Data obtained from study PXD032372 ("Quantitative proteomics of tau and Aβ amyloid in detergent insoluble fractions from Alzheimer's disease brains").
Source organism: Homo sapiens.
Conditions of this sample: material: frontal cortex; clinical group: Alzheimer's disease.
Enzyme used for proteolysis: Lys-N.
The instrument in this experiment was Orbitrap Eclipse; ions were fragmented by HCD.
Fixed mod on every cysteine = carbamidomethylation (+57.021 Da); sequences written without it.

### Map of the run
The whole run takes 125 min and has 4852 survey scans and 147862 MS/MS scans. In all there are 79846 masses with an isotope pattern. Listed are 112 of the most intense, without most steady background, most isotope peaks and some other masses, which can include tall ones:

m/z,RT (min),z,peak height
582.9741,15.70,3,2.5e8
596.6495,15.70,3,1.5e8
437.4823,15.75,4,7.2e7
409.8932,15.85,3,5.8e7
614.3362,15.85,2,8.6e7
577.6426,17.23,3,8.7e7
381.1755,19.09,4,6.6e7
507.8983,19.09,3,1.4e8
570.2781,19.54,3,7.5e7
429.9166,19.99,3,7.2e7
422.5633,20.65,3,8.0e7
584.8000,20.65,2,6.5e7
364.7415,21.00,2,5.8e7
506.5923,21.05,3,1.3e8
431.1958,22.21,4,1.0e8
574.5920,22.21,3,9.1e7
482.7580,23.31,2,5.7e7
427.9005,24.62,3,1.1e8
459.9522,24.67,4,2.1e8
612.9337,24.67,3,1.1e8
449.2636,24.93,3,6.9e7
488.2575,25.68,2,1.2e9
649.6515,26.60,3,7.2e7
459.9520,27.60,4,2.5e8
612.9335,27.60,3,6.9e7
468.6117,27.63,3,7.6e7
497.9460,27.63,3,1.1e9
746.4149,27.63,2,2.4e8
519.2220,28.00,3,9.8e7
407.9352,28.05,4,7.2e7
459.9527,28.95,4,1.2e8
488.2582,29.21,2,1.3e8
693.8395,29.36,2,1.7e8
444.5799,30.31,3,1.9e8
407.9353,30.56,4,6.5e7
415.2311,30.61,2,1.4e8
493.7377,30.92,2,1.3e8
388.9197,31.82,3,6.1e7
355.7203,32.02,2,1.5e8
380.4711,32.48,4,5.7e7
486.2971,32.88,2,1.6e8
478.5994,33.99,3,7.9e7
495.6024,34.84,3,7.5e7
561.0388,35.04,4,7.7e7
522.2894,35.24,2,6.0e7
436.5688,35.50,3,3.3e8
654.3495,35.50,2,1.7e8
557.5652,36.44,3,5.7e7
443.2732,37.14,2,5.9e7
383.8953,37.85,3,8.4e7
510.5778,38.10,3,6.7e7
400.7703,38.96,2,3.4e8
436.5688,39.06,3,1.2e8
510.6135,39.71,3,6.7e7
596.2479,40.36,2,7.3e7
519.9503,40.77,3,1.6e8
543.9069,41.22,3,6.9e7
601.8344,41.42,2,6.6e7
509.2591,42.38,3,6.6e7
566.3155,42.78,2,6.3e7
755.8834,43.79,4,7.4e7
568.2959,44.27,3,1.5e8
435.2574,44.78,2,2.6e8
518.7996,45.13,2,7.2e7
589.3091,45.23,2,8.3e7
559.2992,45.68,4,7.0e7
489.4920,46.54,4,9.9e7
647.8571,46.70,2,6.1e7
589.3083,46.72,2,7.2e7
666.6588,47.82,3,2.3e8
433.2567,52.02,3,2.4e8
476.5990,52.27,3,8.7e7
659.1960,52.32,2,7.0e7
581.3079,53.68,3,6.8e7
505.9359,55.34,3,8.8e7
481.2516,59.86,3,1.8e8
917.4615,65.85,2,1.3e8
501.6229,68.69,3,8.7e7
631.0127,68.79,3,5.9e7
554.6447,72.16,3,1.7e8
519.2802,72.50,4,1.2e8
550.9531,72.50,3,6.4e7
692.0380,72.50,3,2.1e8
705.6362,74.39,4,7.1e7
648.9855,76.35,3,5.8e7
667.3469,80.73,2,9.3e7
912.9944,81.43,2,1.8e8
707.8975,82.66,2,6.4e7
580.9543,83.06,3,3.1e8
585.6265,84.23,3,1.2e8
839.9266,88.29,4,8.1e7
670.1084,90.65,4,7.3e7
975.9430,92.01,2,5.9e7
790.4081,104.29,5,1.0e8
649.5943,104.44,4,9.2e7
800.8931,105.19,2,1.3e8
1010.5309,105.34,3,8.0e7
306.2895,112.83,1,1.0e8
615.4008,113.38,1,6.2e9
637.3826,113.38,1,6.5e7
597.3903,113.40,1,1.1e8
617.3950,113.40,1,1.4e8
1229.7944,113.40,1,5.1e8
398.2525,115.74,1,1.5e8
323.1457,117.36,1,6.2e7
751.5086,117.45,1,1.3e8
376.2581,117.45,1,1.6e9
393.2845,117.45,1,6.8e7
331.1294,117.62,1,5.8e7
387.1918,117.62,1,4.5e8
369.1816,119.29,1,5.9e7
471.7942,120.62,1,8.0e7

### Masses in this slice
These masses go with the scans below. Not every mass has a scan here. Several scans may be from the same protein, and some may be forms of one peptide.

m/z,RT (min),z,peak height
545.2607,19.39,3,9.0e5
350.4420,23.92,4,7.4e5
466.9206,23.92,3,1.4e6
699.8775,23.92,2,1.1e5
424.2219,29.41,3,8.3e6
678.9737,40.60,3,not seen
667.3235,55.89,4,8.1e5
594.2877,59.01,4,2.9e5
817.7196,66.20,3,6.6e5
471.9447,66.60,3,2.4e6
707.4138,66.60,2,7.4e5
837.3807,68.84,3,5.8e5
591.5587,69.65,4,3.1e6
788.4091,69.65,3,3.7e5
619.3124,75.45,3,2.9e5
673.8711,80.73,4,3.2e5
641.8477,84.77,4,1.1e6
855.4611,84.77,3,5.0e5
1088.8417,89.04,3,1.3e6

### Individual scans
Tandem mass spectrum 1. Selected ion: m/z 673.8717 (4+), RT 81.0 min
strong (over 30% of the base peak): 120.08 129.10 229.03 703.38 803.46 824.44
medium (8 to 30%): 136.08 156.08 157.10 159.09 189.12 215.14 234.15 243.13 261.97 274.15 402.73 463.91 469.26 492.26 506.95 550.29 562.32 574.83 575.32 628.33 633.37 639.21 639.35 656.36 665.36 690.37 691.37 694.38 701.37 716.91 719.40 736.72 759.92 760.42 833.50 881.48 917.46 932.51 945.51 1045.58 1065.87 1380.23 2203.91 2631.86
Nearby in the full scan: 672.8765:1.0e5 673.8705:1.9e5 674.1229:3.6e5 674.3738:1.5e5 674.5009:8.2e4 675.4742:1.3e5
What each peak is: 129.10 (y1-H2O), 157.10 (internal-GV), 215.14 (internal-EL-CO), 234.15 (y2), 243.13 (internal-EL), 469.26 (b12^3+), 506.95 (b13^3+), 562.32 (y5), 574.83 (b10^2+), 665.36 (y17^3+), 690.37 (y6), 694.38 (b12-H2O^2+), 703.38 (b12^2+), 759.92 (b13^2+), 803.46 (y7), 824.44 (b14^2+), 932.51 (y8), 945.51 (b16^2+), 1045.58 (y9)
Putative peptide: KEVTQLRHGVQELEIELQSQLSK
Est. probability: 90%
Could also be: none
Source protein: Keratin, type I cytoskeletal 9 (KRT9, P35527) (or a close relative), a common contaminant

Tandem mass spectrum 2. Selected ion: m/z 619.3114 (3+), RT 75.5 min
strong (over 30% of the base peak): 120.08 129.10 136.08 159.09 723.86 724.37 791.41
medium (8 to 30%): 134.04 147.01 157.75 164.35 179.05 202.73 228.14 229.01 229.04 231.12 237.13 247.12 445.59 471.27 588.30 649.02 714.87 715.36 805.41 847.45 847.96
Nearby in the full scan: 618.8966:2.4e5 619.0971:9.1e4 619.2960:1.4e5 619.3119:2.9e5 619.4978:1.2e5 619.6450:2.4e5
What each peak is: 134.04 (y1), 136.08 (imm(Y)), 159.09 (b3^2+), 247.12 (y2), 588.30 (b10^2+), 714.87 (b13-H2O^2+), 715.36 (b13-NH3^2+), 723.86 (b13^2+), 805.41 (b14^2+)
Putative peptide: KSTMQELNSRLASYLD
Est. probability: 90%
Could also be: none
Source protein: Keratin, type I cytoskeletal 9 (KRT9, P35527) (or a close relative), a common contaminant

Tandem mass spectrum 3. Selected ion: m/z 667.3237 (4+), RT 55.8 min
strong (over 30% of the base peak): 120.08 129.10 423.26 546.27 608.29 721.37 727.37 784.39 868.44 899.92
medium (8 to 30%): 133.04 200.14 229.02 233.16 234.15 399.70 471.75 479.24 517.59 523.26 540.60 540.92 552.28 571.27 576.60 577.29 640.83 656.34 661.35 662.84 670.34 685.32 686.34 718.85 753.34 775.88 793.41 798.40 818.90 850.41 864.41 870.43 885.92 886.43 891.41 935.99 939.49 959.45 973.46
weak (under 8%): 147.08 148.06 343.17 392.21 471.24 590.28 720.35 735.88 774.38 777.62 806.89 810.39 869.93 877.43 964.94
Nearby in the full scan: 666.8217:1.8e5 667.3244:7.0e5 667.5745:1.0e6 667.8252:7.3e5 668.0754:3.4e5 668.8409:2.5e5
What each peak is: 120.08 (imm(F)), 133.04 (imm(C(cam))), 200.14 (internal-AK), 234.15 (y2), 343.17 (b6^2+), 392.21 (y4), 399.70 (b7^2+), 479.24 (y5), 523.26 (b13^3+), 576.60 (b14^3+), 590.28 (y6-H2O), 608.29 (y6), 661.35 (b11-H2O^2+), 670.34 (b11^2+), 685.32 (b6), 718.85 (b12-NH3^2+), 721.37 (y7), 727.37 (b12^2+), 775.88 (b13-NH3^2+), 784.39 (b13^2+), 798.40 (b7), 864.41 (b14^2+), 868.44 (y8), 891.41 (b15-NH3^2+), 899.92 (b15^2+), 939.49 (y9), 964.94 (b16-NH3^2+), 973.46 (b16^2+)
Putative peptide: KEQGQNLARQWNNCAFLESSAKS
Est. probability: 99%
Could also be: none
Source protein: Ras-related protein Rap-1b (RAP1B, P61224) (or a close relative)

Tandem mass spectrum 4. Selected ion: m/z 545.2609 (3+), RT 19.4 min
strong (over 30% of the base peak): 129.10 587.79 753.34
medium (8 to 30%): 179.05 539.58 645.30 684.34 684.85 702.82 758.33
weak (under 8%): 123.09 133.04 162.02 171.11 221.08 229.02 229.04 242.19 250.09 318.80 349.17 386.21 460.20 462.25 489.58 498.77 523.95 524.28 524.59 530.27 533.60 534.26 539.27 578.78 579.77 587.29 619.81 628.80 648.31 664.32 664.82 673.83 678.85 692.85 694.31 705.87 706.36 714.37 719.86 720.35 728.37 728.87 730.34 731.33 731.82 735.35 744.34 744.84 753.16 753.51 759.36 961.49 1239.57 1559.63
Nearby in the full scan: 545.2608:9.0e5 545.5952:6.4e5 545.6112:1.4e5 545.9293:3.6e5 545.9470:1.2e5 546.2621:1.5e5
What each peak is: 133.04 (imm(C(cam))), 179.05 (y1), 250.09 (y2), 460.20 (b4), 539.58 (parent-NH3^3+), 578.78 (y9-H2O^2+), 587.79 (y9^2+), 619.81 (b10-NH3^2+), 645.30 (y10^2+), 684.34 (b11-NH3^2+), 684.85 (b11-NH3^2+ isotope), 692.85 (b11^2+), 702.82 (y11^2+), 719.86 (b12-NH3^2+), 728.37 (b12^2+), 728.87 (b12^2+ isotope), 744.34 (y12-H2O^2+), 753.34 (y12^2+)
Putative peptide: KTDDQRNRLQEAC
Est. probability: 99%
Could also be: none
Source protein: cAMP-dependent protein kinase type II-beta regulatory subunit (PRKAR2B, P31323)

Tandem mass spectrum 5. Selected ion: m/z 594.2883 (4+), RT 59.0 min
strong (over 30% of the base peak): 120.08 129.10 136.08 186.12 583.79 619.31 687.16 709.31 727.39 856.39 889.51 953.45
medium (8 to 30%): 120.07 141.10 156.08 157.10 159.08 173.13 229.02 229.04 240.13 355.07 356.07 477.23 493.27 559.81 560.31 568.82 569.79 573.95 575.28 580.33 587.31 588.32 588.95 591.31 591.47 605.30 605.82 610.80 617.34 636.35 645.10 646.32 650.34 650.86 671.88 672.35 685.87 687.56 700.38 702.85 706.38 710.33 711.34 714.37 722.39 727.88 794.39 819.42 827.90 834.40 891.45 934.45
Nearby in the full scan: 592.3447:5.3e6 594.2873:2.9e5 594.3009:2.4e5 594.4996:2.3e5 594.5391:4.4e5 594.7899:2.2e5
What each peak is: 120.07 (y1), 120.08 (imm(F)), 159.08 (y2-H2O), 477.23 (y8^2+), 575.28 (b11-NH3^2+), 583.79 (b11^2+), 610.80 (b12-NH3^2+), 619.31 (b12^2+), 646.32 (b18^3+), 709.31 (y6), 711.34 (b14^2+), 856.39 (y7), 953.45 (y8)
Putative peptide: KNVLGHM[Oxidation]QQGGAPSPFDRNFGT
Est. probability: 90%
Could also be: none
Source protein: ATP-dependent 6-phosphofructokinase, platelet type (PFKP, Q01813)

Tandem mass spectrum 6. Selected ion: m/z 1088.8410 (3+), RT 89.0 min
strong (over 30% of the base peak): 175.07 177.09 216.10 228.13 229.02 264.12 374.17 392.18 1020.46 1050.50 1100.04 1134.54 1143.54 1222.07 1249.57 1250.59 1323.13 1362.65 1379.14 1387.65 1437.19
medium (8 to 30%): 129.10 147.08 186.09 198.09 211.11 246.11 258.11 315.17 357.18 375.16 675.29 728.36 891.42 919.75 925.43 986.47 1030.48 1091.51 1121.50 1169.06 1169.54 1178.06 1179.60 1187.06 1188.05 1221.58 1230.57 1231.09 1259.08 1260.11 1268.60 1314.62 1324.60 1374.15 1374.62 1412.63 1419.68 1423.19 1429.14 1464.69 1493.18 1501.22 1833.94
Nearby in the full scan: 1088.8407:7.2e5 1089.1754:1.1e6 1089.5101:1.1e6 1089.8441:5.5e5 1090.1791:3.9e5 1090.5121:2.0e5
What each peak is: 147.08 (internal-SS-CO), 175.07 (internal-SS), 177.09 (y2), 186.09 (internal-GQ), 198.09 (internal-QS-H2O), 216.10 (internal-QS), 228.13 (internal-VQ), 246.11 (y3-H2O), 258.11 (internal-QE), 264.12 (y3), 315.17 (internal-VQS), 357.18 (internal-IEN), 374.17 (y4-H2O), 375.16 (y4-NH3), 392.18 (y4), 728.36 (b6), 891.42 (b7), 1020.46 (b8), 1050.50 (b17^2+), 1091.51 (b18-NH3^2+), 1100.04 (b18^2+), 1121.50 (b9), 1134.54 (b19-H2O^2+), 1143.54 (b19^2+), 1178.06 (b20-H2O^2+), 1187.06 (b20^2+), 1221.58 (b21-H2O^2+), 1222.07 (b21-NH3^2+), 1230.57 (b21^2+), 1249.57 (b10), 1250.59 (b22-NH3^2+), 1259.08 (b22^2+), 1314.62 (b23-NH3^2+), 1323.13 (b23^2+), 1324.60 (y24-NH3^2+), 1362.65 (b11), 1379.14 (b24-NH3^2+), 1387.65 (b24^2+), 1437.19 (b25^2+), 1501.22 (b26^2+)
Putative peptide: KDIENQYETQITQIEHEVSSSGQEVQSSA
Est. probability: 99%
Could also be: none
Source protein: Keratin, type I cytoskeletal 9 (KRT9, P35527) (or a close relative), a common contaminant

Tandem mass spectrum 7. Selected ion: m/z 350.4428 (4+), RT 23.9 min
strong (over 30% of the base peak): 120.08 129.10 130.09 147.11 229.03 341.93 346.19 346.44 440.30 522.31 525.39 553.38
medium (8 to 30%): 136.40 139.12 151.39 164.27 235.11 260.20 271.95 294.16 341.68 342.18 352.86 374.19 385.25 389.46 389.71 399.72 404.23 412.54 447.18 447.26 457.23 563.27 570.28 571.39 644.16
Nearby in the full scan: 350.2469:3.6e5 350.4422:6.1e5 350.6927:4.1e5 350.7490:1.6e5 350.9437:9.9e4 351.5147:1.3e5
What each peak is: 120.08 (imm(F)), 129.10 (b2^2+), 346.19 (parent-NH3^4+), 346.44 (parent-NH3^4+ isotope), 385.25 (b3), 399.72 (y6^2+), 457.23 (y7^2+), 522.31 (y4), 563.27 (y9-NH3^2+), 570.28 (internal-FEHR)
Putative peptide: KKQTDFEHRIP
Est. probability: 99%
Could also be: none
Source protein: ATP-dependent 6-phosphofructokinase, platelet type (PFKP, Q01813)

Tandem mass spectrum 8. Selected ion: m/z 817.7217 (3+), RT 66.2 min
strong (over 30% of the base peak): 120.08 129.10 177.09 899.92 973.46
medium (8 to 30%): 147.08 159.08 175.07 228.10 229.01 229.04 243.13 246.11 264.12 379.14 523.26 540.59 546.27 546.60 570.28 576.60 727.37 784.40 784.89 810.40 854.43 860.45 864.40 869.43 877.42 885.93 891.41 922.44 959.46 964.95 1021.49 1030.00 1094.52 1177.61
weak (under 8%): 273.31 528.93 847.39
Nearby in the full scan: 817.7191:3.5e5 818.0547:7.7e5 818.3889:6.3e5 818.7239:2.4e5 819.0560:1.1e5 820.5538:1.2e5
Against scan 3, the neutral mass is about 215.12 Da lighter. Shared peaks include scan 3's b12^2+, b14^2+, b15^2+ and b16^2+. Shifted by that mass: that scan's y4 to 177.09 (y2 here), y5 to 264.12 (y3 here).
What each peak is: 120.08 (imm(F)), 147.08 (internal-SS-CO), 159.08 (y2-H2O), 175.07 (internal-SS), 177.09 (y2), 243.13 (internal-LE), 246.11 (y3-H2O), 264.12 (y3), 379.14 (internal-CAF), 727.37 (b12^2+), 864.40 (b14^2+), 891.41 (b15-NH3^2+), 899.92 (b15^2+), 964.95 (b16-NH3^2+), 973.46 (b16^2+), 1021.49 (b17-NH3^2+), 1030.00 (b17^2+), 1094.52 (b18^2+)
Putative peptide: KEQGQNLARQWNNCAFLESSA
Est. probability: 90%
Could also be: none
Source protein: Ras-related protein Rap-1b (RAP1B, P61224) (or a close relative)

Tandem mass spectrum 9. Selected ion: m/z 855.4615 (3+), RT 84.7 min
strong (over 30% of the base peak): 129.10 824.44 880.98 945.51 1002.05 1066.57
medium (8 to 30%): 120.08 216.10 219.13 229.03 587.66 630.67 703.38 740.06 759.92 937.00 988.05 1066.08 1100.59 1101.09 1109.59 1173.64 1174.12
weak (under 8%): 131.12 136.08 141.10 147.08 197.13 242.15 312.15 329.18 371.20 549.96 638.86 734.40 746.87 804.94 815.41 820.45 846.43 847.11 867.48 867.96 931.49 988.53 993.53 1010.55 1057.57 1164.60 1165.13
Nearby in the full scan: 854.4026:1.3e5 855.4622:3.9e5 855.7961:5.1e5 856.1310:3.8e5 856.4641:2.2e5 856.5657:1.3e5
Compared with scan 1, the neutral mass is about 128.10 Da lighter. Shared peaks include scan 1's b12^2+, b13^2+, b14^2+ and b16^2+.
What each peak is: 216.10 (internal-QS), 219.13 (y2), 242.15 (internal-QL), 329.18 (y3-H2O), 638.86 (b11^2+), 703.38 (b12^2+), 759.92 (b13^2+), 824.44 (b14^2+), 846.43 (y15-H2O^2+), 880.98 (b15^2+), 937.00 (b16-NH3^2+), 945.51 (b16^2+), 993.53 (b17-NH3^2+), 1002.05 (b17^2+), 1057.57 (b18-NH3^2+), 1066.08 (b18^2+), 1100.59 (b19-H2O^2+), 1101.09 (b19-NH3^2+), 1109.59 (b19^2+)
Putative peptide: KEVTQLRHGVQELEIELQSQLS
Est. probability: 90%
Could also be: none
Source protein: Keratin, type I cytoskeletal 9 (KRT9, P35527) (or a close relative), a common contaminant

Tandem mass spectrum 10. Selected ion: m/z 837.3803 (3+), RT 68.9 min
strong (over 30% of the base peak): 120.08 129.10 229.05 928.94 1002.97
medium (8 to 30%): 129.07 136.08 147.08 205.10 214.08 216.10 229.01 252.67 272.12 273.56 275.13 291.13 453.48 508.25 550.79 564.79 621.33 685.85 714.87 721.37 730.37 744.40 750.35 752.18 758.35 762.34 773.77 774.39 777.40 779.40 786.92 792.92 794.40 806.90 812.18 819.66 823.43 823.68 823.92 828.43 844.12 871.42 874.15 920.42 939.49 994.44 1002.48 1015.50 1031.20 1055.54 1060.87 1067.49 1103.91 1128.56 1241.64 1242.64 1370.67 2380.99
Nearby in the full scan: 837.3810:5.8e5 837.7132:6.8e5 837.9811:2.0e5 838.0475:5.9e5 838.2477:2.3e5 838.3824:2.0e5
What each peak is: 120.08 (imm(F)), 129.07 (y2-H2O), 136.08 (imm(Y)), 147.08 (y2), 216.10 (internal-SGA), 291.13 (y4), 508.25 (b8^2+), 564.79 (b9^2+), 621.33 (b10^2+), 685.85 (b11^2+), 806.90 (b14^2+), 871.42 (b15^2+), 920.42 (b16-NH3^2+), 928.94 (b16^2+), 1002.48 (b17^2+), 1015.50 (b8), 1128.56 (b9), 1241.64 (b10), 1242.64 (b10 isotope), 1370.67 (b11)
Putative peptide: KEIETYHNLLEGGQEDFESSGAG
Est. probability: 90%
Could also be: none
Source protein: Keratin, type I cytoskeletal 9 (KRT9, P35527) (or a close relative), a common contaminant

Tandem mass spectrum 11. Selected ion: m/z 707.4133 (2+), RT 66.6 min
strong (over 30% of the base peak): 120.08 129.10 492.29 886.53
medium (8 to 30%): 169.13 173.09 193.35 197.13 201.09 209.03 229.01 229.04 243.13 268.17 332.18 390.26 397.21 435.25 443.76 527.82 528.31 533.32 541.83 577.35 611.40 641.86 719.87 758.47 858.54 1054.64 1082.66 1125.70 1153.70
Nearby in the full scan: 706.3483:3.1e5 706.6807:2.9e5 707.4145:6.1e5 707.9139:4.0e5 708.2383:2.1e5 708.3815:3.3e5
What each peak is: 120.08 (imm(F)), 169.13 (internal-PV-CO), 173.09 (internal-AE-CO), 197.13 (internal-PV), 201.09 (internal-AE), 243.13 (y2-H2O), 268.17 (internal-PVA), 332.18 (y3), 397.21 (internal-PVAE), 435.25 (b7-NH3^2+), 443.76 (b7^2+), 492.29 (b8^2+), 528.31 (y5), 533.32 (b9-NH3^2+), 541.83 (b9^2+), 577.35 (b10^2+), 611.40 (b5), 641.86 (b11^2+), 758.47 (b6), 886.53 (b7), 1082.66 (b9), 1153.70 (b10)
Putative peptide: KRNVIFQPVAEL
Est. probability: 99%
Could also be: none
Source protein: ATP-dependent 6-phosphofructokinase, platelet type (PFKP, Q01813)

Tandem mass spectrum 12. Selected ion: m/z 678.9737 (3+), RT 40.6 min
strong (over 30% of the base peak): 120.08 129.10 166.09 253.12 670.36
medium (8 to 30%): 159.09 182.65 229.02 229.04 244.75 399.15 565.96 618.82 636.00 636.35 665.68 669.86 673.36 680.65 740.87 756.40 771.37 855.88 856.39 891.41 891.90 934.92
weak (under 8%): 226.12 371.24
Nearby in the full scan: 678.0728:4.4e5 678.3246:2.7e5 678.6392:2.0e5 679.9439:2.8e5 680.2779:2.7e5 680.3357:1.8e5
What each peak is: 120.08 (imm(F)), 166.09 (y1), 226.12 (b2-NH3), 253.12 (y2), 371.24 (b3), 618.82 (b12^2+), 855.88 (b16^2+), 856.39 (b16^2+ isotope), 891.41 (b17^2+), 934.92 (b18^2+)
Putative peptide: KNKPGPNIESGNEDDDASF isolated at M+1
Est. probability: 90%
Could also be: none
Source protein: Eukaryotic translation initiation factor 5B (EIF5B, O60841)

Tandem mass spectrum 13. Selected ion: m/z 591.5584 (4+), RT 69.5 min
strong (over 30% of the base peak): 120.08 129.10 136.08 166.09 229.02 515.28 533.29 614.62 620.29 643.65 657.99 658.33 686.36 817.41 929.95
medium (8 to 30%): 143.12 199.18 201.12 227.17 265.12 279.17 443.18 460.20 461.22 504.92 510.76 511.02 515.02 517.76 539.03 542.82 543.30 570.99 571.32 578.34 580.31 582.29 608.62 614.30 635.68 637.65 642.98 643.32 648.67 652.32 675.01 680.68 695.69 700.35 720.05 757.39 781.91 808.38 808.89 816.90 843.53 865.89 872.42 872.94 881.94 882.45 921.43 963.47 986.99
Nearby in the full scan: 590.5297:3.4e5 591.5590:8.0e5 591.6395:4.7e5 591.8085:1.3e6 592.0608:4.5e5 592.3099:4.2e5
What each peak is: 120.08 (imm(F)), 166.09 (y1), 279.17 (y2), 443.18 (b4-NH3), 460.20 (b4), 620.29 (b15^3+), 657.99 (b16^3+), 658.33 (b16^3+ isotope), 695.69 (b17^3+), 808.38 (b13^2+), 872.42 (b14^2+), 921.43 (b15-NH3^2+), 929.95 (b15^2+)
Putative peptide: KTDDQRNRLQEACKDILLF
Est. probability: 90%
Could also be: none
Source protein: cAMP-dependent protein kinase type II-beta regulatory subunit (PRKAR2B, P31323)

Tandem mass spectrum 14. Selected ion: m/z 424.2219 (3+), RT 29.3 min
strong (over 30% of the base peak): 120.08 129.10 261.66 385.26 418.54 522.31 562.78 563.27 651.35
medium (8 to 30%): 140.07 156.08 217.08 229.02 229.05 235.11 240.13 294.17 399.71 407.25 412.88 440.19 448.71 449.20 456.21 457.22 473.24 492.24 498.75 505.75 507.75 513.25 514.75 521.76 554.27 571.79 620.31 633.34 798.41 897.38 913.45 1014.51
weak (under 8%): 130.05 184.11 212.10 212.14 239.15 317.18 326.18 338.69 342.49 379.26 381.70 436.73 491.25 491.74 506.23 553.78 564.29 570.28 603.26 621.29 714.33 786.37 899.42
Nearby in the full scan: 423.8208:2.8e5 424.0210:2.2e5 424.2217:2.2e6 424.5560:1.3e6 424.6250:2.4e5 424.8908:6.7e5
Relative to scan 7, the neutral mass is about 128.10 Da lighter. Shared peaks include that scan's y4, y6^2+ and y7^2+.
What each peak is: 120.08 (b2-H2O^2+), 217.08 (internal-TD), 239.15 (b2-H2O), 240.13 (b2-NH3), 261.66 (y4^2+), 294.17 (internal-HR), 317.18 (y5-H2O^2+), 326.18 (y5^2+), 385.26 (y3), 399.71 (y6^2+), 407.25 (internal-HRI), 418.54 (parent-NH3^3+), 456.21 (b4-NH3), 457.22 (y7^2+), 473.24 (b4), 498.75 (y8-H2O^2+), 507.75 (y8^2+), 513.25 (b8-NH3^2+), 521.76 (b8^2+), 522.31 (y4), 562.78 (y9-H2O^2+), 563.27 (y9-NH3^2+), 571.79 (y9^2+), 620.31 (b5), 633.34 (y5-H2O), 651.35 (y5), 798.41 (y6), 913.45 (y7), 1014.51 (y8)
Putative peptide: KQTDFEHRIP
Est. probability: 99%
Could also be: none
Source protein: ATP-dependent 6-phosphofructokinase, platelet type (PFKP, Q01813)

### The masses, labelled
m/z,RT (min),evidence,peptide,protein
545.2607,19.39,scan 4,KTDDQRNRLQEAC,PRKAR2B
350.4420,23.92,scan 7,KKQTDFEHRIP,PFKP
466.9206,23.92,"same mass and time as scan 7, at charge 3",KKQTDFEHRIP,PFKP
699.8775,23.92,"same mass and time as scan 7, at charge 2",KKQTDFEHRIP,PFKP
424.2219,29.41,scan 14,KQTDFEHRIP,PFKP
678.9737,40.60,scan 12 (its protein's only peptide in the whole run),KNKPGPNIESGNEDDDASF isolated at M+1,EIF5B (rests on one peptide)
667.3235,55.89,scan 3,KEQGQNLARQWNNCAFLESSAKS,RAP1B (or a close relative)
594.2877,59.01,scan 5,KNVLGHM[Oxidation]QQGGAPSPFDRNFGT,PFKP
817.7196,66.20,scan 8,KEQGQNLARQWNNCAFLESSA,RAP1B (or a close relative)
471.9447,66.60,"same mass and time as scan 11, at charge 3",KRNVIFQPVAEL,PFKP
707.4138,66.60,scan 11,KRNVIFQPVAEL,PFKP
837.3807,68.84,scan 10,KEIETYHNLLEGGQEDFESSGAG,"KRT9 (or a close relative), a contaminant"
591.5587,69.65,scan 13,KTDDQRNRLQEACKDILLF,PRKAR2B
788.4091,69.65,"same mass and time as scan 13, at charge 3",KTDDQRNRLQEACKDILLF,PRKAR2B
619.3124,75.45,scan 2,KSTMQELNSRLASYLD,"KRT9 (or a close relative), a contaminant"
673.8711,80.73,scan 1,KEVTQLRHGVQELEIELQSQLSK,"KRT9 (or a close relative), a contaminant"
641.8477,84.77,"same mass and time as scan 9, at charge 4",KEVTQLRHGVQELEIELQSQLS,"KRT9 (or a close relative), a contaminant"
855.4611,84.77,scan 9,KEVTQLRHGVQELEIELQSQLS,"KRT9 (or a close relative), a contaminant"
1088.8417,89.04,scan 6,KDIENQYETQITQIEHEVSSSGQEVQSSA,"KRT9 (or a close relative), a contaminant"

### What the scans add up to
- Scans 1, 2, 6, 9 and 10: 5 peptides of Keratin, type I cytoskeletal 9 (KRT9, P35527), a common contaminant. These scans cover residues 154-169, 339-390 and 449-471 of its 623 residues.
- Scans 3 and 8: 2 peptides of Ras-related protein Rap-1b (RAP1B, P61224). These scans cover residues 128-150 of its 184 residues. Each could also come from a close relative.
- Scans 4 and 13: 2 peptides of cAMP-dependent protein kinase type II-beta regulatory subunit (PRKAR2B, P31323). These scans cover residues 137-155 of its 418 residues.
- Scans 5, 7, 11 and 14: 4 peptides of ATP-dependent 6-phosphofructokinase, platelet type (PFKP, Q01813). These scans cover residues 666-687 and 724-746 of its 784 residues.